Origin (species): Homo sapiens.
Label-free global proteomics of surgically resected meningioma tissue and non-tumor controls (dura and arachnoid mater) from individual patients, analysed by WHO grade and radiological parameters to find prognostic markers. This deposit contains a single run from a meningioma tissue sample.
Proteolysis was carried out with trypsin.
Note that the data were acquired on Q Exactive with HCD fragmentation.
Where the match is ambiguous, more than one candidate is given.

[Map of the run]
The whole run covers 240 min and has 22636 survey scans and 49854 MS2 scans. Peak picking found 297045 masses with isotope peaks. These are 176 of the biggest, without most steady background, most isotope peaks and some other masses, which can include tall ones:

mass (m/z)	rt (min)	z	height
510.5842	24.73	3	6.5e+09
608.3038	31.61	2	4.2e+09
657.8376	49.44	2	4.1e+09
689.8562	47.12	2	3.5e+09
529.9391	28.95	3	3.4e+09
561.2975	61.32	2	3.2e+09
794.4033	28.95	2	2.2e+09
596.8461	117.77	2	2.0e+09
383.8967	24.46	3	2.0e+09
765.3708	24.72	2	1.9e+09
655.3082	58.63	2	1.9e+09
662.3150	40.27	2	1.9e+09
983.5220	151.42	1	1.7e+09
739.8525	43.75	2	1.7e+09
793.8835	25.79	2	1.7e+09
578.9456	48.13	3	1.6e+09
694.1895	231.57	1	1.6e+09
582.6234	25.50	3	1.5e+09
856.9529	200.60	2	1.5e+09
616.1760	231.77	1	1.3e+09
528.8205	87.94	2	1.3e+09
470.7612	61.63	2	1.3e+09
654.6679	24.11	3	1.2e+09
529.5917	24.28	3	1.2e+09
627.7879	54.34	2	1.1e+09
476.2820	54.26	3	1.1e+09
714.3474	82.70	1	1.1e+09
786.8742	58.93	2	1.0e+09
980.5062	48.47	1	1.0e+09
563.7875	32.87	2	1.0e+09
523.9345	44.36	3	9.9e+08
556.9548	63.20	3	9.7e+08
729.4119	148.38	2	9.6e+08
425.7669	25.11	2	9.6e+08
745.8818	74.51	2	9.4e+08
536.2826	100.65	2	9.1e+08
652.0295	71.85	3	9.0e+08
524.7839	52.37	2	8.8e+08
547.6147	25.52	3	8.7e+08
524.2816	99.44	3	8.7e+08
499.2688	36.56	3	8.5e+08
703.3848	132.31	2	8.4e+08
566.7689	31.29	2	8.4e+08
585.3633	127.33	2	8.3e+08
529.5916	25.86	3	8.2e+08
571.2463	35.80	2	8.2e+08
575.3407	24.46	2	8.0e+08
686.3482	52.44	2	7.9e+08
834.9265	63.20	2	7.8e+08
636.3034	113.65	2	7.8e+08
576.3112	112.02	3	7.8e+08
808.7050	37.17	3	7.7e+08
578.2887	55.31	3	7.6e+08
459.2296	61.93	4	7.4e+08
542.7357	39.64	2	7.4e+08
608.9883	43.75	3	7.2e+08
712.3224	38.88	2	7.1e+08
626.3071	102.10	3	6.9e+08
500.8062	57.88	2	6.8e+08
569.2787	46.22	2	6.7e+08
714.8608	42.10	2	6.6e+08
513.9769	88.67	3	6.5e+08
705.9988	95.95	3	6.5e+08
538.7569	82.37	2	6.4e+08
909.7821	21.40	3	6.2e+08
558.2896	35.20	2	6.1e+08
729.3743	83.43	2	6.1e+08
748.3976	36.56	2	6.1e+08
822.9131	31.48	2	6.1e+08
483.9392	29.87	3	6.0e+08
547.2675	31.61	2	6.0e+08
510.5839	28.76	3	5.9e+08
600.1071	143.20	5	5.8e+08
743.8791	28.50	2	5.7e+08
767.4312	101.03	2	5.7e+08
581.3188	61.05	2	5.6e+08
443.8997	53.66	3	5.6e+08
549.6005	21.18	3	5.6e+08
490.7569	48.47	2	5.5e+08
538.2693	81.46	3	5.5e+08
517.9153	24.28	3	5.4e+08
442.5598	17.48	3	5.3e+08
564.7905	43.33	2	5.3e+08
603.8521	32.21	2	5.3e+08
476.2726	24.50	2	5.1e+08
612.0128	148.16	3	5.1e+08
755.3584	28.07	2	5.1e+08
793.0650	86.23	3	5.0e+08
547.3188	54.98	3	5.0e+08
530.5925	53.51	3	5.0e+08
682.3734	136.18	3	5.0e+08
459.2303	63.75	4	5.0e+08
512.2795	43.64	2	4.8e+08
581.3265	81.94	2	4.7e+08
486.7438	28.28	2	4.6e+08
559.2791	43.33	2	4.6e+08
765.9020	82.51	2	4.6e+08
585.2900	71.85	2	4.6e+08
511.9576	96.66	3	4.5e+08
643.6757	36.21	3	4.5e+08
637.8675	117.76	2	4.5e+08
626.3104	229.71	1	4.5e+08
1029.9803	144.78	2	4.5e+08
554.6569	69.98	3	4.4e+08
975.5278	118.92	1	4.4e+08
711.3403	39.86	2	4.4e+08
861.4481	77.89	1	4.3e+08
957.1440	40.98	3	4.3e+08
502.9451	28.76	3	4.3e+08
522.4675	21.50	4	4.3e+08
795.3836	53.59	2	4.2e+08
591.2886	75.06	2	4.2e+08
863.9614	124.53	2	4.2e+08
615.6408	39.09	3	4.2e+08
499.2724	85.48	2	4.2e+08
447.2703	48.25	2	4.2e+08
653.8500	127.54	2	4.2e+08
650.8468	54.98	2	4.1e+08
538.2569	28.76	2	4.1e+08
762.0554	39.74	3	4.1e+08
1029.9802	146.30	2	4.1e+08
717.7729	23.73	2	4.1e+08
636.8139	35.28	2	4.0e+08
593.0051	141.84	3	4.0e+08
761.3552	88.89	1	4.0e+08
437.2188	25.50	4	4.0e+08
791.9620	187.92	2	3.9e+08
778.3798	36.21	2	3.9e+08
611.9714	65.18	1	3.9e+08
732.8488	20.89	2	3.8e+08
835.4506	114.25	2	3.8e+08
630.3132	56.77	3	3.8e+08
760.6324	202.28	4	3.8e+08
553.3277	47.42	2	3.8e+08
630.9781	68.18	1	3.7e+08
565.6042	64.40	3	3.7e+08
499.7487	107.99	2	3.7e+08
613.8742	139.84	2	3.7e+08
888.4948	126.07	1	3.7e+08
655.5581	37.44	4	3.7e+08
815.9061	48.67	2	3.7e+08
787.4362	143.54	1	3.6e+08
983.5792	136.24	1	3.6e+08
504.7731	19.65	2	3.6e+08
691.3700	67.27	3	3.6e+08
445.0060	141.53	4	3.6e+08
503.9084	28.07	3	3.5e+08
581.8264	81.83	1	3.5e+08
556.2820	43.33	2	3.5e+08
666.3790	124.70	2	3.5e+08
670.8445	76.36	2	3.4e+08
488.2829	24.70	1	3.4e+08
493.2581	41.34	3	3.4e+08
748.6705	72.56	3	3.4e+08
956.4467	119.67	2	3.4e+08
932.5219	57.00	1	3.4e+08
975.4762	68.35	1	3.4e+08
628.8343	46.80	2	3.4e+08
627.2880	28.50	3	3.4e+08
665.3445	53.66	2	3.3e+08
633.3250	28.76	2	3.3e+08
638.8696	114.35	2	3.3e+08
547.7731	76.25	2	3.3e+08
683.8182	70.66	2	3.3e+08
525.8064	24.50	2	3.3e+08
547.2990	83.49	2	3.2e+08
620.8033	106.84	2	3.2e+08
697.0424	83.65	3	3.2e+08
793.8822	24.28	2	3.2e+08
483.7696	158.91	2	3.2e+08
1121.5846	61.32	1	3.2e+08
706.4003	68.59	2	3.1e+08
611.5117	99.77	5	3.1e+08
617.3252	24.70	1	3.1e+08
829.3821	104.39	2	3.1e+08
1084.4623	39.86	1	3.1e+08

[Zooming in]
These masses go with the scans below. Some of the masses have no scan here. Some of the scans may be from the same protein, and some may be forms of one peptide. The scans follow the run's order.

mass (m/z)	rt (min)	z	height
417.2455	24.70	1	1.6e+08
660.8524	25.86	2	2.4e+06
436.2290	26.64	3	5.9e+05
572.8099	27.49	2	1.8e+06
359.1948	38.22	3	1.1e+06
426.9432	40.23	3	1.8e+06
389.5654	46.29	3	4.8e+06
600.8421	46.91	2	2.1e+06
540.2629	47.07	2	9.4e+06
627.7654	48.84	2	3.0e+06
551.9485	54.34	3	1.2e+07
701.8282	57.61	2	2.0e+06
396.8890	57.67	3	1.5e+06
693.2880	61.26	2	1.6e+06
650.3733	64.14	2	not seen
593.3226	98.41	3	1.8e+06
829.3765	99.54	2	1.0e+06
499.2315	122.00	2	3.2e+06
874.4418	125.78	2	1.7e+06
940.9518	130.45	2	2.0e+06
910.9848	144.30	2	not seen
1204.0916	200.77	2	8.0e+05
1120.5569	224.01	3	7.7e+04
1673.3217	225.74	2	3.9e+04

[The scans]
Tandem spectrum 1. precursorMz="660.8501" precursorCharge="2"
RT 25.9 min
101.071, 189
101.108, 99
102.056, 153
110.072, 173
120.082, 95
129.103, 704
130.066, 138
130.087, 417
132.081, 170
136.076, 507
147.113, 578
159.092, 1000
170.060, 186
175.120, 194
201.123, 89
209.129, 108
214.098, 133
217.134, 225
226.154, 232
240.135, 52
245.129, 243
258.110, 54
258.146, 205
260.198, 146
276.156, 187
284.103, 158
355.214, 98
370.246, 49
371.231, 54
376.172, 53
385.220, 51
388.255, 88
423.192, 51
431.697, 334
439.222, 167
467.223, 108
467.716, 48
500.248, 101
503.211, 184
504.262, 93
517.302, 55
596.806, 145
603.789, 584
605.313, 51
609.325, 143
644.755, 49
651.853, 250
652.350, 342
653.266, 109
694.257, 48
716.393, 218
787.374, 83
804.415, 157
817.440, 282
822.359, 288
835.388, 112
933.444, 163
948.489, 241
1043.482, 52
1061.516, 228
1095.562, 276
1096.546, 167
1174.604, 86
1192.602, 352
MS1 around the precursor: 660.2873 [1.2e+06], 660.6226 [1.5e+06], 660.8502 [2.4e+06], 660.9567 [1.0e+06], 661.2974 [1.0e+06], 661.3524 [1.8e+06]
Possible identities: {"KPFMTGAAEQIK": "99%"}
Assigned peaks:
101.071, 189 Q immonium
101.108, 99 a1
102.056, 153 E immonium
110.072, 173 ?
120.082, 95 F immonium
129.103, 704 y1-H2O
130.066, 138 ?
130.087, 417 y1-NH3
132.081, 170 ?
136.076, 507 ?
147.113, 578 y1
159.092, 1000 ?
170.060, 186 ?
175.120, 194 ?
201.123, 89 ?
209.129, 108 b2-NH3
214.098, 133 ?
217.134, 225 internal-PF-CO
226.154, 232 b2
240.135, 52 ?
245.129, 243 internal-PF
258.110, 54 internal-EQ
258.146, 205 ?
260.198, 146 y2
276.156, 187 ?
284.103, 158 ?
355.214, 98 b3-H2O
370.246, 49 y3-H2O
371.231, 54 y3-NH3
376.172, 53 internal-PFM
385.220, 51 ?
388.255, 88 y3
423.192, 51 ?
431.697, 334 ?
439.222, 167 ?
467.223, 108 b9^2
467.716, 48 ?
500.248, 101 ?
503.211, 184 ?
504.262, 93 b4
517.302, 55 y4
596.806, 145 y11^2
603.789, 584 ?
605.313, 51 b5
609.325, 143 ?
644.755, 49 ?
651.853, 250 precursor-H2O^2
652.350, 342 precursor-NH3^2
653.266, 109 ?
694.257, 48 ?
716.393, 218 y7
787.374, 83 b8-NH3
804.415, 157 b8
817.440, 282 y8
822.359, 288 ?
835.388, 112 ?
933.444, 163 b9
948.489, 241 y9
1043.482, 52 b10-H2O
1061.516, 228 b10
1095.562, 276 y10
1096.546, 167 ?
1174.604, 86 b11
1192.602, 352 y11

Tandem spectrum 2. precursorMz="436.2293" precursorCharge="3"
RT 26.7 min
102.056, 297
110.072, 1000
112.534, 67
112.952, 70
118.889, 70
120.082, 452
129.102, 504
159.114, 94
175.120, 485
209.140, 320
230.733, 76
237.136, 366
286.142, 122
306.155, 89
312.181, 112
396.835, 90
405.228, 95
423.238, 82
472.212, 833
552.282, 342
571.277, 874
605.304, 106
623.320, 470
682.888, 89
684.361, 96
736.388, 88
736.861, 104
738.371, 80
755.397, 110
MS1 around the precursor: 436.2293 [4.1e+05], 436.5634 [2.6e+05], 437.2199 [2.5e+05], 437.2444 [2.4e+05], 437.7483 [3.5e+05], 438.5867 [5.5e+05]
Possible identities: {"HVSVEALVC(cam)HR": "99%"}
Assigned peaks:
102.056, 297 E immonium
110.072, 1000 H immonium
112.534, 67 ?
112.952, 70 ?
118.889, 70 ?
120.082, 452 ?
129.102, 504 ?
159.114, 94 ?
175.120, 485 y1
209.140, 320 a2
230.733, 76 ?
237.136, 366 b2
286.142, 122 y4^2
306.155, 89 b3-H2O
312.181, 112 y2
396.835, 90 ?
405.228, 95 b4-H2O
423.238, 82 b4
472.212, 833 y3
552.282, 342 b5
571.277, 874 y4
605.304, 106 b6-H2O
623.320, 470 b6
682.888, 89 ?
684.361, 96 y5
736.388, 88 b7
736.861, 104 ?
738.371, 80 y6-NH3
755.397, 110 y6

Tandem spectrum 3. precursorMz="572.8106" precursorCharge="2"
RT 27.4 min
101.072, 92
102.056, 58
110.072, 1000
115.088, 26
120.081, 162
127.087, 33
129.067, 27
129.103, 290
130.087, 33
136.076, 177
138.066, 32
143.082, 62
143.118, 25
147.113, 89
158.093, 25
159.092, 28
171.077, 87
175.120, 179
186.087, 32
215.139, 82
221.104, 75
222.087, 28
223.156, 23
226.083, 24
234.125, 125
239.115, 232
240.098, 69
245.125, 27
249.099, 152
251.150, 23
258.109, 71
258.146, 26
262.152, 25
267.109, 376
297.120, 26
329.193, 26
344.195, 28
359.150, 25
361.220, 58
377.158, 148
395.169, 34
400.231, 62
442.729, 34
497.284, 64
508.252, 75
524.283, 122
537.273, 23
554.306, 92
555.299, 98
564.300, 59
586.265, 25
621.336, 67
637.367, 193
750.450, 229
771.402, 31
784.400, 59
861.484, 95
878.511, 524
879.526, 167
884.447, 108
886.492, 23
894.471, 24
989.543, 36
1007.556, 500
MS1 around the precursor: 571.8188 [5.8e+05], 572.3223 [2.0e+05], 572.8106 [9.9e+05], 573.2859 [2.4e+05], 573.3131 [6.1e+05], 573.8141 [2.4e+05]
Possible identities: {"HEQLLYVSR": "99%"}
Assigned peaks:
101.072, 92 Q immonium
102.056, 58 E immonium
110.072, 1000 H immonium
115.088, 26 ?
120.081, 162 ?
127.087, 33 ?
129.067, 27 ?
129.103, 290 ?
130.087, 33 ?
136.076, 177 Y immonium
138.066, 32 ?
143.082, 62 ?
143.118, 25 ?
147.113, 89 ?
158.093, 25 y1-NH3
159.092, 28 ?
171.077, 87 ?
175.120, 179 y1
186.087, 32 ?
215.139, 82 ?
221.104, 75 ?
222.087, 28 ?
223.156, 23 ?
226.083, 24 ?
234.125, 125 ?
239.115, 232 a2
240.098, 69 internal-EQ-H2O
245.125, 27 y2-NH3
249.099, 152 b2-H2O
251.150, 23 ?
258.109, 71 internal-EQ
258.146, 26 ?
262.152, 25 y2
267.109, 376 b2
297.120, 26 ?
329.193, 26 ?
344.195, 28 y3-NH3
359.150, 25 ?
361.220, 58 y3
377.158, 148 b3-H2O
395.169, 34 b3
400.231, 62 ?
442.729, 34 ?
497.284, 64 ?
508.252, 75 b4
524.283, 122 y4
537.273, 23 ?
554.306, 92 ?
555.299, 98 ?
564.300, 59 precursor-NH3^2
586.265, 25 ?
621.336, 67 b5
637.367, 193 y5
750.450, 229 y6
771.402, 31 ?
784.400, 59 b6
861.484, 95 y7-NH3
878.511, 524 y7
879.526, 167 ?
884.447, 108 ?
886.492, 23 ?
894.471, 24 ?
989.543, 36 y8-H2O
1007.556, 500 y8

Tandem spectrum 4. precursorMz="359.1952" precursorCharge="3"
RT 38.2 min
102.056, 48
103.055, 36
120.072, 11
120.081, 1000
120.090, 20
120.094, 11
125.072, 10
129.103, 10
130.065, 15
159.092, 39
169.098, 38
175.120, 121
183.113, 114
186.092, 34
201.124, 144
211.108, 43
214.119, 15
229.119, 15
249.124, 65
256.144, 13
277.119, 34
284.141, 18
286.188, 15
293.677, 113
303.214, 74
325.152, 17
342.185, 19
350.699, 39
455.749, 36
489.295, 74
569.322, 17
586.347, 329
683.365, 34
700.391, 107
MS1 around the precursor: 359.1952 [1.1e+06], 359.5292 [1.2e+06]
Possible identities: {"FEVNPWKR": "99%"}
Assigned peaks:
102.056, 48 E immonium
103.055, 36 ?
120.072, 11 ?
120.081, 1000 F immonium
120.090, 20 ?
120.094, 11 ?
125.072, 10 ?
129.103, 10 ?
130.065, 15 ?
159.092, 39 W immonium
169.098, 38 ?
175.120, 121 y1
183.113, 114 ?
186.092, 34 ?
201.124, 144 internal-EV-CO
211.108, 43 internal-EV-H2O
214.119, 15 internal-VN
229.119, 15 internal-EV
249.124, 65 a2
256.144, 13 internal-PW-CO
277.119, 34 b2
284.141, 18 internal-PW
286.188, 15 y2-NH3
293.677, 113 y4^2
303.214, 74 y2
325.152, 17 ?
342.185, 19 y5-NH3^2
350.699, 39 y5^2
455.749, 36 y7-H2O^2
489.295, 74 y3
569.322, 17 y4-NH3
586.347, 329 y4
683.365, 34 y5-NH3
700.391, 107 y5

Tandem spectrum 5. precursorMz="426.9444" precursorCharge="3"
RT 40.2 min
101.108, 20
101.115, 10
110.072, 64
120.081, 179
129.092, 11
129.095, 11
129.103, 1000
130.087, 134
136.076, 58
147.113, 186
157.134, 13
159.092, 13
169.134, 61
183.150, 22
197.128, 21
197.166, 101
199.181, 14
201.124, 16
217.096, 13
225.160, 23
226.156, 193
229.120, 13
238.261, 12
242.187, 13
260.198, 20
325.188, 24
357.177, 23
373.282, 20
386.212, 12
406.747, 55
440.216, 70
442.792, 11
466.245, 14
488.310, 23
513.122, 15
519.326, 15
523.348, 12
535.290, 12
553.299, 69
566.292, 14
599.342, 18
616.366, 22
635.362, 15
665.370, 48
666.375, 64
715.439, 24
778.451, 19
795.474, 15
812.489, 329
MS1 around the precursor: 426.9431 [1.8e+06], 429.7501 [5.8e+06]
Possible identities: {"KLPKPVQDLIK": "99%"}
Assigned peaks:
101.108, 20 a1
101.115, 10 ?
110.072, 64 ?
120.081, 179 ?
129.092, 11 ?
129.095, 11 ?
129.103, 1000 y1-H2O
130.087, 134 y1-NH3
136.076, 58 ?
147.113, 186 y1
157.134, 13 ?
159.092, 13 ?
169.134, 61 ?
183.150, 22 ?
197.128, 21 ?
197.166, 101 ?
199.181, 14 ?
201.124, 16 ?
217.096, 13 ?
225.160, 23 b2-NH3
226.156, 193 ?
229.120, 13 ?
238.261, 12 ?
242.187, 13 b2
260.198, 20 y2
325.188, 24 internal-PVQ
357.177, 23 internal-QDL
373.282, 20 y3
386.212, 12 ?
406.747, 55 y7^2
440.216, 70 internal-PVQD
442.792, 11 ?
466.245, 14 ?
488.310, 23 y4
513.122, 15 ?
519.326, 15 y9^2
523.348, 12 ?
535.290, 12 ?
553.299, 69 internal-PVQDL
566.292, 14 ?
599.342, 18 y5-NH3
616.366, 22 y5
635.362, 15 ?
665.370, 48 ?
666.375, 64 ?
715.439, 24 y6
778.451, 19 ?
795.474, 15 y7-NH3
812.489, 329 y7

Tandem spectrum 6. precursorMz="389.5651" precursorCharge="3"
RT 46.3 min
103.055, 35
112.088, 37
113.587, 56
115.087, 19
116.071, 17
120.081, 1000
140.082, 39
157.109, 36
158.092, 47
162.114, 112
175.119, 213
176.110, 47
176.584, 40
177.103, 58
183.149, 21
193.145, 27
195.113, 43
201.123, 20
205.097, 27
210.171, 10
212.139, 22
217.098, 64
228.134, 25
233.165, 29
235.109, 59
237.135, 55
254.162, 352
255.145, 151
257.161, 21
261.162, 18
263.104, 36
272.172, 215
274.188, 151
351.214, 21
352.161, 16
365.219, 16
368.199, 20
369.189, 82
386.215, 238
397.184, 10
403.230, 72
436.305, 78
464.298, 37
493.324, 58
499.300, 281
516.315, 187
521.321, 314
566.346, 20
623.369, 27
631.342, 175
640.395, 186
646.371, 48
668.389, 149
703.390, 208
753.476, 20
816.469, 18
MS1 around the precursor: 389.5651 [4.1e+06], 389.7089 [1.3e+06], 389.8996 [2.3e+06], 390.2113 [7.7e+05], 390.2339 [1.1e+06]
Possible identities: {"LIC(cam)PAILNPR": "90%"}
Assigned peaks:
103.055, 35 ?
112.088, 37 R-NH3 immonium
113.587, 56 ?
115.087, 19 ?
116.071, 17 ?
120.081, 1000 ?
140.082, 39 ?
157.109, 36 y1-H2O
158.092, 47 y1-NH3
162.114, 112 ?
175.119, 213 y1
176.110, 47 ?
176.584, 40 ?
177.103, 58 ?
183.149, 21 ?
193.145, 27 ?
195.113, 43 ?
201.123, 20 ?
205.097, 27 ?
210.171, 10 ?
212.139, 22 ?
217.098, 64 ?
228.134, 25 ?
233.165, 29 ?
235.109, 59 ?
237.135, 55 ?
254.162, 352 y2-H2O
255.145, 151 y2-NH3
257.161, 21 ?
261.162, 18 ?
263.104, 36 ?
272.172, 215 y2
274.188, 151 ?
351.214, 21 ?
352.161, 16 ?
365.219, 16 ?
368.199, 20 ?
369.189, 82 ?
386.215, 238 y3
397.184, 10 ?
403.230, 72 ?
436.305, 78 ?
464.298, 37 ?
493.324, 58 ?
499.300, 281 y4
516.315, 187 ?
521.321, 314 ?
566.346, 20 ?
623.369, 27 ?
631.342, 175 ?
640.395, 186 ?
646.371, 48 ?
668.389, 149 ?
703.390, 208 ?
753.476, 20 ?
816.469, 18 ?

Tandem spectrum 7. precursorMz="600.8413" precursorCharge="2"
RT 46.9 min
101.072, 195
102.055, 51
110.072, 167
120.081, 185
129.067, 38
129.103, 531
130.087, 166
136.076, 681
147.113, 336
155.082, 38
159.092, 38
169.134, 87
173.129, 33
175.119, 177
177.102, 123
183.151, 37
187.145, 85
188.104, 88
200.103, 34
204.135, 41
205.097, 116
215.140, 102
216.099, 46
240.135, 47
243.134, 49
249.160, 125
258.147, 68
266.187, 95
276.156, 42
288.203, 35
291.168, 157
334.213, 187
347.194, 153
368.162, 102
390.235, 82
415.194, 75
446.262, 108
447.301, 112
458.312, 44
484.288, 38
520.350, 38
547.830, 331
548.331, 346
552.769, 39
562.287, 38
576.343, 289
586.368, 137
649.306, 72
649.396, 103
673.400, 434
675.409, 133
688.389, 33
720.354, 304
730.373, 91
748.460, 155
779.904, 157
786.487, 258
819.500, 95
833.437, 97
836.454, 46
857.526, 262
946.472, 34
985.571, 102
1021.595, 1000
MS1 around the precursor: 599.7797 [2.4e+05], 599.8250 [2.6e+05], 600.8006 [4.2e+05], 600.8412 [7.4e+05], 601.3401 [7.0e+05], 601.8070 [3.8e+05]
Possible identities: {"NTQALSGAGILR": "99%"}
Assigned peaks:
101.072, 195 Q immonium
102.055, 51 ?
110.072, 167 ?
120.081, 185 ?
129.067, 38 ?
129.103, 531 ?
130.087, 166 ?
136.076, 681 ?
147.113, 336 ?
155.082, 38 ?
159.092, 38 ?
169.134, 87 ?
173.129, 33 ?
175.119, 177 y1
177.102, 123 ?
183.151, 37 ?
187.145, 85 ?
188.104, 88 a2
200.103, 34 ?
204.135, 41 ?
205.097, 116 ?
215.140, 102 ?
216.099, 46 b2
240.135, 47 ?
243.134, 49 ?
249.160, 125 ?
258.147, 68 ?
266.187, 95 ?
276.156, 42 ?
288.203, 35 y2
291.168, 157 ?
334.213, 187 ?
347.194, 153 ?
368.162, 102 ?
390.235, 82 ?
415.194, 75 b4
446.262, 108 ?
447.301, 112 ?
458.312, 44 y4
484.288, 38 y10-H2O^2
520.350, 38 ?
547.830, 331 ?
548.331, 346 ?
552.769, 39 ?
562.287, 38 ?
576.343, 289 ?
586.368, 137 y6
649.306, 72 ?
649.396, 103 ?
673.400, 434 y7
675.409, 133 ?
688.389, 33 ?
720.354, 304 ?
730.373, 91 ?
748.460, 155 ?
779.904, 157 ?
786.487, 258 y8
819.500, 95 ?
833.437, 97 ?
836.454, 46 ?
857.526, 262 y9
946.472, 34 ?
985.571, 102 y10
1021.595, 1000 ?

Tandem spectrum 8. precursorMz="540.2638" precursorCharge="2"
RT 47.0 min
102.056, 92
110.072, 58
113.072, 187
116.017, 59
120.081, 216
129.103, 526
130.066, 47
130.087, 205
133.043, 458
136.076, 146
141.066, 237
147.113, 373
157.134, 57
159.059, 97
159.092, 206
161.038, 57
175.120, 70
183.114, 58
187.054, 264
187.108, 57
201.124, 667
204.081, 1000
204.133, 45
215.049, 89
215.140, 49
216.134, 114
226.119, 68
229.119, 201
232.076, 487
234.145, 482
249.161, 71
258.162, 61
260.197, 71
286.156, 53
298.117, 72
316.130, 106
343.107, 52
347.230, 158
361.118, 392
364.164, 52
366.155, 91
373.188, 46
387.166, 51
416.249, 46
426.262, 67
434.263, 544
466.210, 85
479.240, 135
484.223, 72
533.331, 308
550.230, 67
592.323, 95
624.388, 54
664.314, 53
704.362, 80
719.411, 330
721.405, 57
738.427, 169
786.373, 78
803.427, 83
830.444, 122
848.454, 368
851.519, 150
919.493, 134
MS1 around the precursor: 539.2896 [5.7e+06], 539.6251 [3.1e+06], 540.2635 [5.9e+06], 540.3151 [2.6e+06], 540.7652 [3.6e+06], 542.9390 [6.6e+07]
Possible identities: {"C(cam)AEWVSLSK": "99%"}
Assigned peaks:
102.056, 92 E immonium
110.072, 58 ?
113.072, 187 ?
116.017, 59 ?
120.081, 216 ?
129.103, 526 y1-H2O
130.066, 47 ?
130.087, 205 y1-NH3
133.043, 458 a1
136.076, 146 ?
141.066, 237 ?
147.113, 373 y1
157.134, 57 ?
159.059, 97 ?
159.092, 206 W immonium
161.038, 57 ?
175.120, 70 ?
183.114, 58 internal-SL-H2O
187.054, 264 ?
187.108, 57 internal-VS
201.124, 667 internal-SL
204.081, 1000 a2
204.133, 45 ?
215.049, 89 ?
215.140, 49 ?
216.134, 114 y2-H2O
226.119, 68 ?
229.119, 201 ?
232.076, 487 b2
234.145, 482 y2
249.161, 71 ?
258.162, 61 y5-H2O^2
260.197, 71 ?
286.156, 53 internal-WV
298.117, 72 internal-EW-H2O
316.130, 106 internal-EW
343.107, 52 b3-H2O
347.230, 158 y3
361.118, 392 b3
364.164, 52 ?
366.155, 91 ?
373.188, 46 internal-WVS
387.166, 51 internal-AEW
416.249, 46 y4-H2O
426.262, 67 ?
434.263, 544 y4
466.210, 85 ?
479.240, 135 ?
484.223, 72 ?
533.331, 308 y5
550.230, 67 ?
592.323, 95 ?
624.388, 54 ?
664.314, 53 ?
704.362, 80 ?
719.411, 330 y6
721.405, 57 ?
738.427, 169 ?
786.373, 78 ?
803.427, 83 ?
830.444, 122 y7-H2O
848.454, 368 y7
851.519, 150 ?
919.493, 134 y8

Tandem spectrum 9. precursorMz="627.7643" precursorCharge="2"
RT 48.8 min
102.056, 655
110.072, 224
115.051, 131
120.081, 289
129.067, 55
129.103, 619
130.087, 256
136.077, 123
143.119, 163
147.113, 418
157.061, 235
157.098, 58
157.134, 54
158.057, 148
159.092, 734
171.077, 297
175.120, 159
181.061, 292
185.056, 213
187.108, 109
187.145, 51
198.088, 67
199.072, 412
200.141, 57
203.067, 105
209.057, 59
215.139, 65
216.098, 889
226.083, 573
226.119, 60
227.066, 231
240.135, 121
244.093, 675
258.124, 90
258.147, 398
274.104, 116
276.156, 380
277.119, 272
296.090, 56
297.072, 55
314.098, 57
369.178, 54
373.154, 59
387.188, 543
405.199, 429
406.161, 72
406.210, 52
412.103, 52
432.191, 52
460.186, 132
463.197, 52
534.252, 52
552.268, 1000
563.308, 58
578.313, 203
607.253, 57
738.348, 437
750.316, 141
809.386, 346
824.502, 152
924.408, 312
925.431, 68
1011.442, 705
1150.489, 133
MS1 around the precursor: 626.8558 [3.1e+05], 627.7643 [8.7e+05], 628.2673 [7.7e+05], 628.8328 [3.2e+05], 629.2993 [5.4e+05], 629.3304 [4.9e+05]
Possible identities: {"NESDAWFEEK": "90%"}
Assigned peaks:
102.056, 655 E immonium
110.072, 224 ?
115.051, 131 ?
120.081, 289 F immonium
129.067, 55 ?
129.103, 619 y1-H2O
130.087, 256 y1-NH3
136.077, 123 ?
143.119, 163 ?
147.113, 418 y1
157.061, 235 ?
157.098, 58 ?
157.134, 54 ?
158.057, 148 ?
159.092, 734 W immonium
171.077, 297 ?
175.120, 159 ?
181.061, 292 ?
185.056, 213 internal-SD-H2O
187.108, 109 ?
187.145, 51 ?
198.088, 67 ?
199.072, 412 ?
200.141, 57 ?
203.067, 105 internal-SD
209.057, 59 ?
215.139, 65 ?
216.098, 889 a2
226.083, 573 b2-H2O
226.119, 60 ?
227.066, 231 b2-NH3
240.135, 121 ?
244.093, 675 b2
258.124, 90 internal-AW
258.147, 398 y2-H2O
274.104, 116 internal-SDA
276.156, 380 y2
277.119, 272 internal-FE
296.090, 56 ?
297.072, 55 ?
314.098, 57 b3-NH3
369.178, 54 ?
373.154, 59 internal-DAW
387.188, 543 y3-H2O
405.199, 429 y3
406.161, 72 internal-FEE
406.210, 52 ?
412.103, 52 ?
432.191, 52 ?
460.186, 132 internal-SDAW
463.197, 52 internal-WFE
534.252, 52 y4-H2O
552.268, 1000 y4
563.308, 58 ?
578.313, 203 ?
607.253, 57 ?
738.348, 437 y5
750.316, 141 ?
809.386, 346 y6
824.502, 152 ?
924.408, 312 y7
925.431, 68 ?
1011.442, 705 y8
1150.489, 133 ?

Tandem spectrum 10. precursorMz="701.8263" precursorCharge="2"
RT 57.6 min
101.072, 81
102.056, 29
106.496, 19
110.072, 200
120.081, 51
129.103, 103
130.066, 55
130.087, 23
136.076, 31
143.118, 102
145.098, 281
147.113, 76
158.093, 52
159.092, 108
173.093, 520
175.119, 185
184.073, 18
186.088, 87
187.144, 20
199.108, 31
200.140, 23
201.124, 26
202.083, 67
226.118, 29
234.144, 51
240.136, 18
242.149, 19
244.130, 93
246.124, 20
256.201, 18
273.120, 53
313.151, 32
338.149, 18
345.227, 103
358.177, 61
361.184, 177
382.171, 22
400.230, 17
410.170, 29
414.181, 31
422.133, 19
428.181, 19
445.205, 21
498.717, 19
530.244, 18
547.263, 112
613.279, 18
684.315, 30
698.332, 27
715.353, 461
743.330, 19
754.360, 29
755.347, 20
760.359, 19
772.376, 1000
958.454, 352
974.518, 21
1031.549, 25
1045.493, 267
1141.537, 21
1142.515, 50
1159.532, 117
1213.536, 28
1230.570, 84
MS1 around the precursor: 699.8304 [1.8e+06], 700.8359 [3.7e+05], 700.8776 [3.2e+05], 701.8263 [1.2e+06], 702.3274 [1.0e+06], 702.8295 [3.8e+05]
Possible identities: {"TAANSWGPAWGER": "99%"}
Assigned peaks:
101.072, 81 ?
102.056, 29 E immonium
106.496, 19 ?
110.072, 200 ?
120.081, 51 ?
129.103, 103 ?
130.066, 55 ?
130.087, 23 ?
136.076, 31 ?
143.118, 102 ?
145.098, 281 a2
147.113, 76 ?
158.093, 52 y1-NH3
159.092, 108 W immonium
173.093, 520 b2
175.119, 185 y1
184.073, 18 internal-NS-H2O
186.088, 87 internal-AN
187.144, 20 ?
199.108, 31 ?
200.140, 23 ?
201.124, 26 ?
202.083, 67 internal-NS
226.118, 29 b3-H2O
234.144, 51 ?
240.136, 18 ?
242.149, 19 ?
244.130, 93 b3
246.124, 20 ?
256.201, 18 ?
273.120, 53 internal-ANS
313.151, 32 ?
338.149, 18 ?
345.227, 103 ?
358.177, 61 b4
361.184, 177 y3
382.171, 22 ?
400.230, 17 ?
410.170, 29 ?
414.181, 31 ?
422.133, 19 ?
428.181, 19 b5-NH3
445.205, 21 b5
498.717, 19 ?
530.244, 18 ?
547.263, 112 y4
613.279, 18 b6-H2O
684.315, 30 ?
698.332, 27 y6-NH3
715.353, 461 y6
743.330, 19 ?
754.360, 29 y7-H2O
755.347, 20 y7-NH3
760.359, 19 ?
772.376, 1000 y7
958.454, 352 y8
974.518, 21 ?
1031.549, 25 ?
1045.493, 267 y9
1141.537, 21 ?
1142.515, 50 y10-NH3
1159.532, 117 y10
1213.536, 28 y11-NH3
1230.570, 84 y11

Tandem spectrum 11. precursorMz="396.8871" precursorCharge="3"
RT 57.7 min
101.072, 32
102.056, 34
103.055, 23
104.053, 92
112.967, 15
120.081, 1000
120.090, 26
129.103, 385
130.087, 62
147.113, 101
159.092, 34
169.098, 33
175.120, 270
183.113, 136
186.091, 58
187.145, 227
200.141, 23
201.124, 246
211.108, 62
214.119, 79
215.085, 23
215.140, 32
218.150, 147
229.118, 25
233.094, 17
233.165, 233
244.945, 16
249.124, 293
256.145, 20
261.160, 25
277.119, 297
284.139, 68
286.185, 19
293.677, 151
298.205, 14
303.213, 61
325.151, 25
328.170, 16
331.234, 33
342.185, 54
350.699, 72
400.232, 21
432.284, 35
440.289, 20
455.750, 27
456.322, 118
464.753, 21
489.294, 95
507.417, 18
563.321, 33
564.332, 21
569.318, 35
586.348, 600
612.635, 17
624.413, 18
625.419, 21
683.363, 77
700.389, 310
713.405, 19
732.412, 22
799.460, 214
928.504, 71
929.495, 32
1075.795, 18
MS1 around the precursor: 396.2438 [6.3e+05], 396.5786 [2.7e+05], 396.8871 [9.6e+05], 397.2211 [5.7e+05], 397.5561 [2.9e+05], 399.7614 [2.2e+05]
Compared with scan 4, this peptide measures about 113.08 Da heavier. Shared peaks include scan 4's y1, y2, y3, y4, y4^2, y5 and y5^2.
Possible identities: {"LFEVNPWKR": "90%"}
Assigned peaks:
101.072, 32 ?
102.056, 34 E immonium
103.055, 23 ?
104.053, 92 ?
112.967, 15 ?
120.081, 1000 F immonium
120.090, 26 ?
129.103, 385 ?
130.087, 62 ?
147.113, 101 ?
159.092, 34 W immonium
169.098, 33 ?
175.120, 270 y1
183.113, 136 ?
186.091, 58 ?
187.145, 227 ?
200.141, 23 ?
201.124, 246 internal-EV-CO
211.108, 62 internal-EV-H2O
214.119, 79 internal-VN
215.085, 23 ?
215.140, 32 ?
218.150, 147 ?
229.118, 25 internal-EV
233.094, 17 ?
233.165, 233 a2
244.945, 16 ?
249.124, 293 internal-FE-CO
256.145, 20 internal-PW-CO
261.160, 25 b2
277.119, 297 internal-FE
284.139, 68 internal-PW
286.185, 19 y2-NH3
293.677, 151 y4^2
298.205, 14 ?
303.213, 61 y2
325.151, 25 ?
328.170, 16 ?
331.234, 33 ?
342.185, 54 y5-NH3^2
350.699, 72 y5^2
400.232, 21 y6^2
432.284, 35 ?
440.289, 20 ?
455.750, 27 y7-H2O^2
456.322, 118 ?
464.753, 21 y7^2
489.294, 95 y3
507.417, 18 ?
563.321, 33 ?
564.332, 21 ?
569.318, 35 y4-NH3
586.348, 600 y4
612.635, 17 ?
624.413, 18 ?
625.419, 21 ?
683.363, 77 y5-NH3
700.389, 310 y5
713.405, 19 ?
732.412, 22 ?
799.460, 214 y6
928.504, 71 y7
929.495, 32 ?
1075.795, 18 ?

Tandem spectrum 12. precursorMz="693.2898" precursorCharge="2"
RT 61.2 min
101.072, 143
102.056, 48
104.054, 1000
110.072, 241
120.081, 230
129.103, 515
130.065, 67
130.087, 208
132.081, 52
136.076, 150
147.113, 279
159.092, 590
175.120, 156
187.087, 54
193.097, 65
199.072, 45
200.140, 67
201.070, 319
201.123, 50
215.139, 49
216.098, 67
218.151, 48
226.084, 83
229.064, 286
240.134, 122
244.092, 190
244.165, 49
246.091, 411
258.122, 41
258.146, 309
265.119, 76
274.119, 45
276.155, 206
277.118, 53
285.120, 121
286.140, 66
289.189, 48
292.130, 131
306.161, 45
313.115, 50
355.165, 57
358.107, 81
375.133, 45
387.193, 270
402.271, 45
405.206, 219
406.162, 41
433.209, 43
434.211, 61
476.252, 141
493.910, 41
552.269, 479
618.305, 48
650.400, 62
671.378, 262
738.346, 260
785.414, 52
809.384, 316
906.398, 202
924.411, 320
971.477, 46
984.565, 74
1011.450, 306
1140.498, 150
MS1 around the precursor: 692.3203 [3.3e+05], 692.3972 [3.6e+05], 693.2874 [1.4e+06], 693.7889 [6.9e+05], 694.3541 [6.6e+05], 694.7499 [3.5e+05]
Relative to scan 9, this peptide measures about 131.05 Da heavier. Recurring here: that scan's y1, y2, y4, y5, y6, y7 and y8.
Possible identities: {"MNESDAWFEEK": "99%"}
Assigned peaks:
101.072, 143 ?
102.056, 48 E immonium
104.054, 1000 M immonium
110.072, 241 ?
120.081, 230 F immonium
129.103, 515 y1-H2O
130.065, 67 ?
130.087, 208 y1-NH3
132.081, 52 ?
136.076, 150 ?
147.113, 279 y1
159.092, 590 W immonium
175.120, 156 ?
187.087, 54 ?
193.097, 65 ?
199.072, 45 ?
200.140, 67 ?
201.070, 319 ?
201.123, 50 ?
215.139, 49 ?
216.098, 67 internal-NE-CO
218.151, 48 ?
226.084, 83 internal-NE-H2O
229.064, 286 b2-NH3
240.134, 122 ?
244.092, 190 internal-NE
244.165, 49 ?
246.091, 411 b2
258.122, 41 internal-AW
258.146, 309 y2-H2O
265.119, 76 ?
274.119, 45 ?
276.155, 206 y2
277.118, 53 internal-FE
285.120, 121 ?
286.140, 66 ?
289.189, 48 ?
292.130, 131 ?
306.161, 45 ?
313.115, 50 ?
355.165, 57 ?
358.107, 81 b3-NH3
375.133, 45 b3
387.193, 270 ?
402.271, 45 ?
405.206, 219 ?
406.162, 41 internal-FEE
433.209, 43 ?
434.211, 61 ?
476.252, 141 ?
493.910, 41 ?
552.269, 479 y4
618.305, 48 ?
650.400, 62 ?
671.378, 262 ?
738.346, 260 y5
785.414, 52 ?
809.384, 316 y6
906.398, 202 y7-H2O
924.411, 320 y7
971.477, 46 ?
984.565, 74 ?
1011.450, 306 y8
1140.498, 150 ?

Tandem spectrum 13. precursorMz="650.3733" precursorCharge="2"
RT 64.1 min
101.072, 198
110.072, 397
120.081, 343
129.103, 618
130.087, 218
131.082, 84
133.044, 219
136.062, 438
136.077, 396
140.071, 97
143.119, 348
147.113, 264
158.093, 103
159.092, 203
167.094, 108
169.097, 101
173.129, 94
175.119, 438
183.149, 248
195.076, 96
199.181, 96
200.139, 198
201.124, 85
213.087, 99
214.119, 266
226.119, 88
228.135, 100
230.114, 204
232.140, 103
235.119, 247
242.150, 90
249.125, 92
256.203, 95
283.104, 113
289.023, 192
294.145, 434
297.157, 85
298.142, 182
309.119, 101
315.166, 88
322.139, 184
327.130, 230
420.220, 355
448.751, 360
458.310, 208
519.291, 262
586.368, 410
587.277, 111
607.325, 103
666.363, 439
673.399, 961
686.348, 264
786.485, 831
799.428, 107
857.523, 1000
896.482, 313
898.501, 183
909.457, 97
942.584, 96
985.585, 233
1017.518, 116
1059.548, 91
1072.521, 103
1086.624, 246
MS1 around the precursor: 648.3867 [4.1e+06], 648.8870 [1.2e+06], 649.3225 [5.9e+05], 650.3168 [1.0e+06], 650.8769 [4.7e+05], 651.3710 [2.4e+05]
Compared with scan 7, the neutral mass is about 99.06 Da heavier. Recurring here: scan 7's y1, y4, y6, y7, y8, y9 and y10. Moved by the same mass: scan 7's b2 to 315.166 (b3 here).
Possible identities: {"VNTQALSGAGILR": "99%"}
Assigned peaks:
101.072, 198 Q immonium
110.072, 397 ?
120.081, 343 ?
129.103, 618 ?
130.087, 218 ?
131.082, 84 ?
133.044, 219 ?
136.062, 438 ?
136.077, 396 ?
140.071, 97 ?
143.119, 348 ?
147.113, 264 ?
158.093, 103 y1-NH3
159.092, 203 ?
167.094, 108 ?
169.097, 101 ?
173.129, 94 ?
175.119, 438 y1
183.149, 248 ?
195.076, 96 ?
199.181, 96 ?
200.139, 198 ?
201.124, 85 ?
213.087, 99 ?
214.119, 266 b2
226.119, 88 ?
228.135, 100 ?
230.114, 204 ?
232.140, 103 ?
235.119, 247 ?
242.150, 90 internal-AGI
249.125, 92 ?
256.203, 95 ?
283.104, 113 ?
289.023, 192 ?
294.145, 434 ?
297.157, 85 b3-H2O
298.142, 182 b3-NH3
309.119, 101 ?
315.166, 88 b3
322.139, 184 ?
327.130, 230 ?
420.220, 355 ?
448.751, 360 ?
458.310, 208 y4
519.291, 262 ?
586.368, 410 y6
587.277, 111 ?
607.325, 103 ?
666.363, 439 ?
673.399, 961 y7
686.348, 264 ?
786.485, 831 y8
799.428, 107 ?
857.523, 1000 y9
896.482, 313 ?
898.501, 183 ?
909.457, 97 ?
942.584, 96 ?
985.585, 233 y10
1017.518, 116 ?
1059.548, 91 ?
1072.521, 103 ?
1086.624, 246 y11

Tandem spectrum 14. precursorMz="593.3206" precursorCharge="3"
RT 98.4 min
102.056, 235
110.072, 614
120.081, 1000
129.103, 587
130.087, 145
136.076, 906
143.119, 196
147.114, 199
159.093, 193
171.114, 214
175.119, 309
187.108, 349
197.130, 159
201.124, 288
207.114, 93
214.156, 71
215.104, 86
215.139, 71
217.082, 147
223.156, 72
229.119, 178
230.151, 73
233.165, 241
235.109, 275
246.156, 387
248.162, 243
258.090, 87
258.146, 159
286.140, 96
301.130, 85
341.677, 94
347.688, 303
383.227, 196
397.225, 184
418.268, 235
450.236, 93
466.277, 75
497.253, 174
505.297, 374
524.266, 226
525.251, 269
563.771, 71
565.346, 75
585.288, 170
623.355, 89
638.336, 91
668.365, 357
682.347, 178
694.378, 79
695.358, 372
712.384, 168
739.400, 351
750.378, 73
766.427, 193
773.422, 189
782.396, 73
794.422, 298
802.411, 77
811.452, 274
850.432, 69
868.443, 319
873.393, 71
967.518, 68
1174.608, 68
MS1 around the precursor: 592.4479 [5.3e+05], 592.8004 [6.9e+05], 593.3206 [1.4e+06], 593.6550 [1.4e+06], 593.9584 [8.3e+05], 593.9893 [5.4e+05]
Possible identities: {"QLYHLGVVEAYSGLTK": "99%"}
Assigned peaks:
102.056, 235 E immonium
110.072, 614 H immonium
120.081, 1000 ?
129.103, 587 y1-H2O
130.087, 145 y1-NH3
136.076, 906 Y immonium
143.119, 196 internal-LG-CO
147.114, 199 y1
159.093, 193 ?
171.114, 214 internal-LG
175.119, 309 ?
187.108, 349 ?
197.130, 159 internal-LT-H2O
201.124, 288 y4-NH3^2
207.114, 93 internal-AY-CO
214.156, 71 a2
215.104, 86 ?
215.139, 71 internal-LT
217.082, 147 ?
223.156, 72 ?
229.119, 178 internal-VE
230.151, 73 y2-H2O
233.165, 241 ?
235.109, 275 internal-AY
246.156, 387 ?
248.162, 243 y2
258.090, 87 ?
258.146, 159 internal-SGL
286.140, 96 ?
301.130, 85 internal-YH
341.677, 94 ?
347.688, 303 b6-H2O^2
383.227, 196 ?
397.225, 184 b7-H2O^2
418.268, 235 y4
450.236, 93 ?
466.277, 75 ?
497.253, 174 ?
505.297, 374 y5
524.266, 226 b4-H2O
525.251, 269 b4-NH3
563.771, 71 ?
565.346, 75 ?
585.288, 170 ?
623.355, 89 ?
638.336, 91 b5-NH3
668.365, 357 y6
682.347, 178 ?
694.378, 79 b6-H2O
695.358, 372 b6-NH3
712.384, 168 b6
739.400, 351 y7
750.378, 73 ?
766.427, 193 ?
773.422, 189 ?
782.396, 73 ?
794.422, 298 b7-NH3
802.411, 77 ?
811.452, 274 b7
850.432, 69 y8-H2O
868.443, 319 y8
873.393, 71 ?
967.518, 68 y9
1174.608, 68 ?

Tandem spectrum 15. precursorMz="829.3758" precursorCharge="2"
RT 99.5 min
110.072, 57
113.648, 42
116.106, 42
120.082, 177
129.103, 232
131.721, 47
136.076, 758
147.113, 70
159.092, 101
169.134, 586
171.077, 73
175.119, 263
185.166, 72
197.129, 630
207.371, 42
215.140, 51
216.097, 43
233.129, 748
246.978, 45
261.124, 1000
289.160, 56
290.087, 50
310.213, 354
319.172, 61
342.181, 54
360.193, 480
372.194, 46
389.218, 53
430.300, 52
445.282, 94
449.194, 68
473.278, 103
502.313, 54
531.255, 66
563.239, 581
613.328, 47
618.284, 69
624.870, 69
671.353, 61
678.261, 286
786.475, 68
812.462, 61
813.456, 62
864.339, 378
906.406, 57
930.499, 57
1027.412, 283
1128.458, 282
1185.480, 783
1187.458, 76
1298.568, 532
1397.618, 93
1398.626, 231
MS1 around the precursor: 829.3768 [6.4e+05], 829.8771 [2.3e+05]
Possible identities: {"YPVLGTYWDNC(cam)NR": "99%"}
Assigned peaks:
110.072, 57 ?
113.648, 42 ?
116.106, 42 ?
120.082, 177 ?
129.103, 232 ?
131.721, 47 ?
136.076, 758 Y immonium
147.113, 70 ?
159.092, 101 W immonium
169.134, 586 internal-PV-CO
171.077, 73 ?
175.119, 263 y1
185.166, 72 ?
197.129, 630 internal-PV
207.371, 42 ?
215.140, 51 ?
216.097, 43 ?
233.129, 748 a2
246.978, 45 ?
261.124, 1000 b2
289.160, 56 y2
290.087, 50 ?
310.213, 354 internal-PVL
319.172, 61 ?
342.181, 54 b3-H2O
360.193, 480 b3
372.194, 46 ?
389.218, 53 ?
430.300, 52 ?
445.282, 94 a4
449.194, 68 y3
473.278, 103 b4
502.313, 54 ?
531.255, 66 ?
563.239, 581 y4
613.328, 47 b6-H2O
618.284, 69 ?
624.870, 69 ?
671.353, 61 ?
678.261, 286 y5
786.475, 68 ?
812.462, 61 ?
813.456, 62 ?
864.339, 378 y6
906.406, 57 ?
930.499, 57 ?
1027.412, 283 y7
1128.458, 282 y8
1185.480, 783 y9
1187.458, 76 ?
1298.568, 532 y10
1397.618, 93 y11
1398.626, 231 ?

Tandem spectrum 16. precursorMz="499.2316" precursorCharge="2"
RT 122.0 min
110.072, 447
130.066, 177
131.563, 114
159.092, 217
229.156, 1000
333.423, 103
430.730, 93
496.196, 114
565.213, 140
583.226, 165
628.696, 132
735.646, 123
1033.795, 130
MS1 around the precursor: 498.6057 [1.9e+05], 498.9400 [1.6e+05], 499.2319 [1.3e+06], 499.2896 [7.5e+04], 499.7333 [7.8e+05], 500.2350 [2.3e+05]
Possible identities: {"DGWHSWPI": "80%"}
Assigned peaks:
110.072, 447 H immonium
130.066, 177 ?
131.563, 114 ?
159.092, 217 W immonium
229.156, 1000 y2
333.423, 103 ?
430.730, 93 ?
496.196, 114 b4
565.213, 140 b5-H2O
583.226, 165 b5
628.696, 132 ?
735.646, 123 ?
1033.795, 130 ?

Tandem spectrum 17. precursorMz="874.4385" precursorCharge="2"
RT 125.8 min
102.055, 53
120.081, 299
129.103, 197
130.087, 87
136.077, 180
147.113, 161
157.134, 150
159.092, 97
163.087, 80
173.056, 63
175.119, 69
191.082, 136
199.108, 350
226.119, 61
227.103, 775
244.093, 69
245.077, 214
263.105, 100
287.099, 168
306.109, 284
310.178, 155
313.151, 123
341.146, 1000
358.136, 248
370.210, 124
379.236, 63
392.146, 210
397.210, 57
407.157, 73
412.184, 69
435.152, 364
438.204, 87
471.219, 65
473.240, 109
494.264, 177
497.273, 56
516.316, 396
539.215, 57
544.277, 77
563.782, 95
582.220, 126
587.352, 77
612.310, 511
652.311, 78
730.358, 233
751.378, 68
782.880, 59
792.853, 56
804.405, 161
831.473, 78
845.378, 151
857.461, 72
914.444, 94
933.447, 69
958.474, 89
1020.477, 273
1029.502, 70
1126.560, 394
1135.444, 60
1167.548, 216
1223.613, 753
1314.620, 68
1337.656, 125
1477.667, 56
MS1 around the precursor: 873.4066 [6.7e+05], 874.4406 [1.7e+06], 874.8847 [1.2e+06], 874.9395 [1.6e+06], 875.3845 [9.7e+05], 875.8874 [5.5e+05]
Possible identities: {"ALPENPPAIDWAYYK": "99%"}
Assigned peaks:
102.055, 53 E immonium
120.081, 299 ?
129.103, 197 y1-H2O
130.087, 87 y1-NH3
136.077, 180 Y immonium
147.113, 161 y1
157.134, 150 a2
159.092, 97 W immonium
163.087, 80 ?
173.056, 63 ?
175.119, 69 ?
191.082, 136 ?
199.108, 350 ?
226.119, 61 ?
227.103, 775 ?
244.093, 69 ?
245.077, 214 ?
263.105, 100 ?
287.099, 168 ?
306.109, 284 ?
310.178, 155 y2
313.151, 123 ?
341.146, 1000 internal-PEN
358.136, 248 ?
370.210, 124 ?
379.236, 63 internal-PPAI
392.146, 210 ?
397.210, 57 internal-PAID
407.157, 73 ?
412.184, 69 ?
435.152, 364 ?
438.204, 87 ?
471.219, 65 ?
473.240, 109 y3
494.264, 177 internal-PPAID
497.273, 56 ?
516.316, 396 ?
539.215, 57 ?
544.277, 77 y4
563.782, 95 y9^2
582.220, 126 ?
587.352, 77 ?
612.310, 511 y10^2
652.311, 78 ?
730.358, 233 y5
751.378, 68 ?
782.880, 59 ?
792.853, 56 ?
804.405, 161 ?
831.473, 78 ?
845.378, 151 y6
857.461, 72 ?
914.444, 94 ?
933.447, 69 ?
958.474, 89 y7
1020.477, 273 ?
1029.502, 70 y8
1126.560, 394 y9
1135.444, 60 ?
1167.548, 216 ?
1223.613, 753 y10
1314.620, 68 ?
1337.656, 125 y11
1477.667, 56 ?

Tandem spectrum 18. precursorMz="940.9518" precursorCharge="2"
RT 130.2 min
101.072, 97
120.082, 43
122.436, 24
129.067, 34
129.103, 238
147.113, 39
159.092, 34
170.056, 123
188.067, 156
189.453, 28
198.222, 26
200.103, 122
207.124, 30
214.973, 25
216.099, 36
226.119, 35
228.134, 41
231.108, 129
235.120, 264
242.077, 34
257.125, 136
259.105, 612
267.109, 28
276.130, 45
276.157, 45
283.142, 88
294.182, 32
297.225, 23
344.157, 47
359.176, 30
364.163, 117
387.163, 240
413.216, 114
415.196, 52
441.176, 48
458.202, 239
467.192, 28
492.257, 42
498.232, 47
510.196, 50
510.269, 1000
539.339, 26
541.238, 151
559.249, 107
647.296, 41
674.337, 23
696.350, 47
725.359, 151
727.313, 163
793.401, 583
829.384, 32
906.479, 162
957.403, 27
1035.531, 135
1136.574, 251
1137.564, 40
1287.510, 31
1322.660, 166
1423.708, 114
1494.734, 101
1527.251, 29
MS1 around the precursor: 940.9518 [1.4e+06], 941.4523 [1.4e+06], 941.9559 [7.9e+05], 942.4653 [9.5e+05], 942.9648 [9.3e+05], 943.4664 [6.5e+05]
Possible identities: {"(carb)-SGAQATWTELPWPHEK": "90%"}
Assigned peaks:
101.072, 97 Q immonium
120.082, 43 ?
122.436, 24 ?
129.067, 34 internal-GA
129.103, 238 y1-H2O
147.113, 39 y1
159.092, 34 W immonium
170.056, 123 b2-H2O
188.067, 156 b2
189.453, 28 ?
198.222, 26 ?
200.103, 122 internal-AQ
207.124, 30 internal-PH-CO
214.973, 25 ?
216.099, 36 ?
226.119, 35 ?
228.134, 41 ?
231.108, 129 a3
235.120, 264 internal-PH
242.077, 34 ?
257.125, 136 internal-GAQ
259.105, 612 b3
267.109, 28 internal-HE
276.130, 45 ?
276.157, 45 y2
283.142, 88 ?
294.182, 32 ?
297.225, 23 ?
344.157, 47 ?
359.176, 30 ?
364.163, 117 internal-PHE
387.163, 240 b4
413.216, 114 y3
415.196, 52 ?
441.176, 48 b5-NH3
458.202, 239 b5
467.192, 28 ?
492.257, 42 y4-H2O
498.232, 47 ?
510.196, 50 ?
510.269, 1000 y4
539.339, 26 ?
541.238, 151 b6-H2O
559.249, 107 b6
647.296, 41 internal-PWPHE
674.337, 23 ?
696.350, 47 y5
725.359, 151 ?
727.313, 163 b7-H2O
793.401, 583 y6
829.384, 32 ?
906.479, 162 y7
957.403, 27 b9-H2O
1035.531, 135 y8
1136.574, 251 y9
1137.564, 40 ?
1287.510, 31 ?
1322.660, 166 y10
1423.708, 114 y11
1494.734, 101 y12
1527.251, 29 ?

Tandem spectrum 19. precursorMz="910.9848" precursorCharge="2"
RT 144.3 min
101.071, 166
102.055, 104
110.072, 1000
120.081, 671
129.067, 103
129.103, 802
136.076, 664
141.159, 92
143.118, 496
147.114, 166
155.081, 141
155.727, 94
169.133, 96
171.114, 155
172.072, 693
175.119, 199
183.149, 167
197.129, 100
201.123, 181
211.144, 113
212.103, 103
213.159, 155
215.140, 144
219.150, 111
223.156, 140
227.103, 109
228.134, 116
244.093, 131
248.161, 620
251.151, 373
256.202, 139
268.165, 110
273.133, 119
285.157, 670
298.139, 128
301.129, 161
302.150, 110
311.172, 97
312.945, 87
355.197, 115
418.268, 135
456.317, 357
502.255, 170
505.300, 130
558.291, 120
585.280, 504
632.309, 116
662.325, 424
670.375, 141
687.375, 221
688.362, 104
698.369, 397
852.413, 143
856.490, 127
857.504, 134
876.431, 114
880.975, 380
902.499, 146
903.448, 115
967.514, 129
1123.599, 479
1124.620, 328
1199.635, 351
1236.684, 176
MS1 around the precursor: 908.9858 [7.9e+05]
Against scan 14, this peptide measures about 43.02 Da heavier. Shared peaks include scan 14's y1, y2, y4, y5 and y9.
Possible identities: {"(carb)-QLYHLGVVEAYSGLTK": "90%"}
Assigned peaks:
101.071, 166 Q immonium
102.055, 104 E immonium
110.072, 1000 H immonium
120.081, 671 ?
129.067, 103 ?
129.103, 802 y1-H2O
136.076, 664 Y immonium
141.159, 92 ?
143.118, 496 ?
147.114, 166 y1
155.081, 141 ?
155.727, 94 ?
169.133, 96 ?
171.114, 155 ?
172.072, 693 b1
175.119, 199 ?
183.149, 167 ?
197.129, 100 ?
201.123, 181 ?
211.144, 113 ?
212.103, 103 ?
213.159, 155 ?
215.140, 144 ?
219.150, 111 ?
223.156, 140 ?
227.103, 109 ?
228.134, 116 ?
244.093, 131 ?
248.161, 620 y2
251.151, 373 ?
256.202, 139 ?
268.165, 110 ?
273.133, 119 ?
285.157, 670 b2
298.139, 128 ?
301.129, 161 ?
302.150, 110 ?
311.172, 97 ?
312.945, 87 ?
355.197, 115 ?
418.268, 135 y4
456.317, 357 ?
502.255, 170 ?
505.300, 130 y5
558.291, 120 ?
585.280, 504 b4
632.309, 116 ?
662.325, 424 ?
670.375, 141 ?
687.375, 221 y13^2
688.362, 104 ?
698.369, 397 b5
852.413, 143 ?
856.490, 127 ?
857.504, 134 ?
876.431, 114 ?
880.975, 380 ?
902.499, 146 ?
903.448, 115 ?
967.514, 129 y9
1123.599, 479 y11
1124.620, 328 ?
1199.635, 351 ?
1236.684, 176 y12

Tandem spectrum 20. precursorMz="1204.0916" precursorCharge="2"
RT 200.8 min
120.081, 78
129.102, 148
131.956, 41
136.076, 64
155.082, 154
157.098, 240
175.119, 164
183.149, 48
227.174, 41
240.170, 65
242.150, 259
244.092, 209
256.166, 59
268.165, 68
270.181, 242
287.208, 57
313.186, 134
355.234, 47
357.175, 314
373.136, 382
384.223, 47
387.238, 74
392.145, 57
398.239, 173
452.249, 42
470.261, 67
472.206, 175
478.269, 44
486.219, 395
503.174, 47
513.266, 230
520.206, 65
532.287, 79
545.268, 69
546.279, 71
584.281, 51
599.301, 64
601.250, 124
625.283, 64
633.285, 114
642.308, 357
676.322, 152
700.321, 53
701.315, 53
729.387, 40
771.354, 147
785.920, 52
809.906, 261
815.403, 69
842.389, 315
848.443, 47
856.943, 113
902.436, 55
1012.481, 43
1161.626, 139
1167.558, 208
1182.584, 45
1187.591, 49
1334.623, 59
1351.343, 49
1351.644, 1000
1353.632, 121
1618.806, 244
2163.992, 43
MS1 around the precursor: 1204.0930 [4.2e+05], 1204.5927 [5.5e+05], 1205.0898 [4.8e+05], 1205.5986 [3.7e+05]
Possible identities: {"(carb)-LLQDEFPGIPSPLDAAVEC(cam)HR": "90%"}
Assigned peaks:
120.081, 78 F immonium
129.102, 148 a1
131.956, 41 ?
136.076, 64 ?
155.082, 154 internal-PG
157.098, 240 b1
175.119, 164 y1
183.149, 48 ?
227.174, 41 ?
240.170, 65 ?
242.150, 259 internal-LQ
244.092, 209 internal-QD
256.166, 59 ?
268.165, 68 internal-PGI
270.181, 242 b2
287.208, 57 ?
313.186, 134 ?
355.234, 47 ?
357.175, 314 internal-LQD
373.136, 382 internal-QDE
384.223, 47 ?
387.238, 74 ?
392.145, 57 internal-DEF
398.239, 173 b3
452.249, 42 internal-PGIPS
470.261, 67 ?
472.206, 175 y3
478.269, 44 ?
486.219, 395 internal-LQDE
503.174, 47 ?
513.266, 230 b4
520.206, 65 internal-QDEF
532.287, 79 ?
545.268, 69 ?
546.279, 71 ?
584.281, 51 y10^2
599.301, 64 ?
601.250, 124 y4
625.283, 64 b5-NH3
633.285, 114 ?
642.308, 357 b5
676.322, 152 y12^2
700.321, 53 y5
701.315, 53 ?
729.387, 40 ?
771.354, 147 y6
785.920, 52 ?
809.906, 261 y15^2
815.403, 69 ?
842.389, 315 y7
848.443, 47 ?
856.943, 113 ?
902.436, 55 ?
1012.481, 43 ?
1161.626, 139 ?
1167.558, 208 y10
1182.584, 45 ?
1187.591, 49 ?
1334.623, 59 y12-NH3
1351.343, 49 ?
1351.644, 1000 y12
1353.632, 121 ?
1618.806, 244 y15
2163.992, 43 ?

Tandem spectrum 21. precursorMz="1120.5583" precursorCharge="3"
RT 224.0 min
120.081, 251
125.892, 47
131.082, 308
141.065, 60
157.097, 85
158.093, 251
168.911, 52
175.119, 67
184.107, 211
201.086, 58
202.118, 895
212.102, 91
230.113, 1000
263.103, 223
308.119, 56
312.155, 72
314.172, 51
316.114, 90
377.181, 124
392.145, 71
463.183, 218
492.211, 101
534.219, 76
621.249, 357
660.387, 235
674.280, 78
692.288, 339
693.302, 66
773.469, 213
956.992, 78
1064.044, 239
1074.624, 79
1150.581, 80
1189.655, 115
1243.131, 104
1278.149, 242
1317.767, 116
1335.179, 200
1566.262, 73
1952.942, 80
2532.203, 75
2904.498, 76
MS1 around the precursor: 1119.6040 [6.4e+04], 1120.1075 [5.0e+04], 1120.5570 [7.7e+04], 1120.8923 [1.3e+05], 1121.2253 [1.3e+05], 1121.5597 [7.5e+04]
Possible identities: {"(cam)-TAFDEAIAELDTLSEESYKDSTLIMQLLR": "75%"}
Assigned peaks:
120.081, 251 F immonium
125.892, 47 ?
131.082, 308 a1
141.065, 60 ?
157.097, 85 ?
158.093, 251 y1-NH3
168.911, 52 ?
175.119, 67 y1
184.107, 211 ?
201.086, 58 internal-EA
202.118, 895 a2
212.102, 91 b2-H2O
230.113, 1000 b2
263.103, 223 internal-FD
308.119, 56 ?
312.155, 72 ?
314.172, 51 internal-EAI
316.114, 90 internal-DEA
377.181, 124 b3
392.145, 71 internal-FDE
463.183, 218 internal-AFDE
492.211, 101 b4
534.219, 76 ?
621.249, 357 b5
660.387, 235 y5
674.280, 78 b6-H2O
692.288, 339 b6
693.302, 66 ?
773.469, 213 y6
956.992, 78 y16^2
1064.044, 239 y18^2
1074.624, 79 y9
1150.581, 80 ?
1189.655, 115 y10
1243.131, 104 ?
1278.149, 242 y22^2
1317.767, 116 y11
1335.179, 200 ?
1566.262, 73 ?
1952.942, 80 ?
2532.203, 75 ?
2904.498, 76 ?

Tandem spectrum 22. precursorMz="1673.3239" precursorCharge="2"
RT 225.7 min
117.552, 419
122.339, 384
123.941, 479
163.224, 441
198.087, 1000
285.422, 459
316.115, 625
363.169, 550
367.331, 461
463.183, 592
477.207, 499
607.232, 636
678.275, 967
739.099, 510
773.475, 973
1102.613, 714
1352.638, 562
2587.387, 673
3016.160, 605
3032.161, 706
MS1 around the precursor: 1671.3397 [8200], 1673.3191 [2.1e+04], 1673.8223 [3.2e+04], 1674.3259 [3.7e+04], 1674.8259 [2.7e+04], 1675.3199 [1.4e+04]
Possible identities: {"(carb)-TAFDEAIAELDTLSEESYKDSTLIMQLLR": "40%"}
Assigned peaks:
117.552, 419 ?
122.339, 384 ?
123.941, 479 ?
163.224, 441 ?
198.087, 1000 b2-H2O
285.422, 459 ?
316.115, 625 internal-DEA
363.169, 550 b3
367.331, 461 ?
463.183, 592 internal-AFDE
477.207, 499 ?
607.232, 636 b5
678.275, 967 b6
739.099, 510 ?
773.475, 973 y6
1102.613, 714 ?
1352.638, 562 ?
2587.387, 673 ?
3016.160, 605 ?
3032.161, 706 ?

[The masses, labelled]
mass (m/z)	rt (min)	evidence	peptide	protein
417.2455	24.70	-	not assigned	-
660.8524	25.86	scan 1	KPFMTGAAEQIK	TPT1 (or a close relative)
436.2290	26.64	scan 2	HVSVEALVC(cam)HR	SNX2
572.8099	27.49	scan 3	HEQLLYVSR	PRODH
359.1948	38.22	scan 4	FEVNPWKR	APMAP
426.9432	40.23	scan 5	KLPKPVQDLIK	PARP1
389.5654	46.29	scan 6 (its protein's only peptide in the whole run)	LIC(cam)PAILNPR	RASA1 (rests on one peptide)
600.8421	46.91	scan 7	NTQALSGAGILR	SNX2
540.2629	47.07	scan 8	C(cam)AEWVSLSK	ATP5PD
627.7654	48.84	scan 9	NESDAWFEEK	SNX2
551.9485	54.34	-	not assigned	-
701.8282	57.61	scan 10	TAANSWGPAWGER	TINAGL1
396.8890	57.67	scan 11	LFEVNPWKR	APMAP
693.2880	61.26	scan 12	MNESDAWFEEK	SNX2
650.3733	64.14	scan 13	VNTQALSGAGILR	SNX2
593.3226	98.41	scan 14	QLYHLGVVEAYSGLTK	DHX9
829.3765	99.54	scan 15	YPVLGTYWDNC(cam)NR	TINAGL1
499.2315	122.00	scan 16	DGWHSWPI (uncertain)	HPX, if the peptide is right
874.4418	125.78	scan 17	ALPENPPAIDWAYYK	ATP5PD
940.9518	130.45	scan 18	(carb)-SGAQATWTELPWPHEK	HPX
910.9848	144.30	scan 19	(carb)-QLYHLGVVEAYSGLTK	DHX9
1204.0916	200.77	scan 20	(carb)-LLQDEFPGIPSPLDAAVEC(cam)HR	HPX
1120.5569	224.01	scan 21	(cam)-TAFDEAIAELDTLSEESYKDSTLIMQLLR (uncertain)	YWHAZ, if the peptide is right
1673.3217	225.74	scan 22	(carb)-TAFDEAIAELDTLSEESYKDSTLIMQLLR (only a guess)	YWHAZ, if the peptide is right

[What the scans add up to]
- Scans 2, 7, 9, 12 and 13: 5 peptides of Sorting nexin-2 (SNX2, O60749). These scans cover residues 271-283, 299-309 and 324-334 of its 519 residues.
- Scans 4 and 11: 2 peptides of Adipocyte plasma membrane-associated protein (APMAP, Q9HDC9). These scans cover residues 172-180 of its 416 residues.
- Scans 8 and 17: 2 peptides of ATP synthase peripheral stalk subunit d, mitochondrial (ATP5PD, O75947). These scans cover residues 44-58 and 101-109 of its 161 residues.
- Scans 10 and 15: 2 peptides of Tubulointerstitial nephritis antigen-like (TINAGL1, Q9GZM7). These scans cover residues 112-124 and 422-434 of its 467 residues.
- Scans 18 and 20: 2 peptides of Hemopexin (HPX, P02790). These scans cover residues 131-151 and 387-402 of its 462 residues. Scan 16 may belong here too.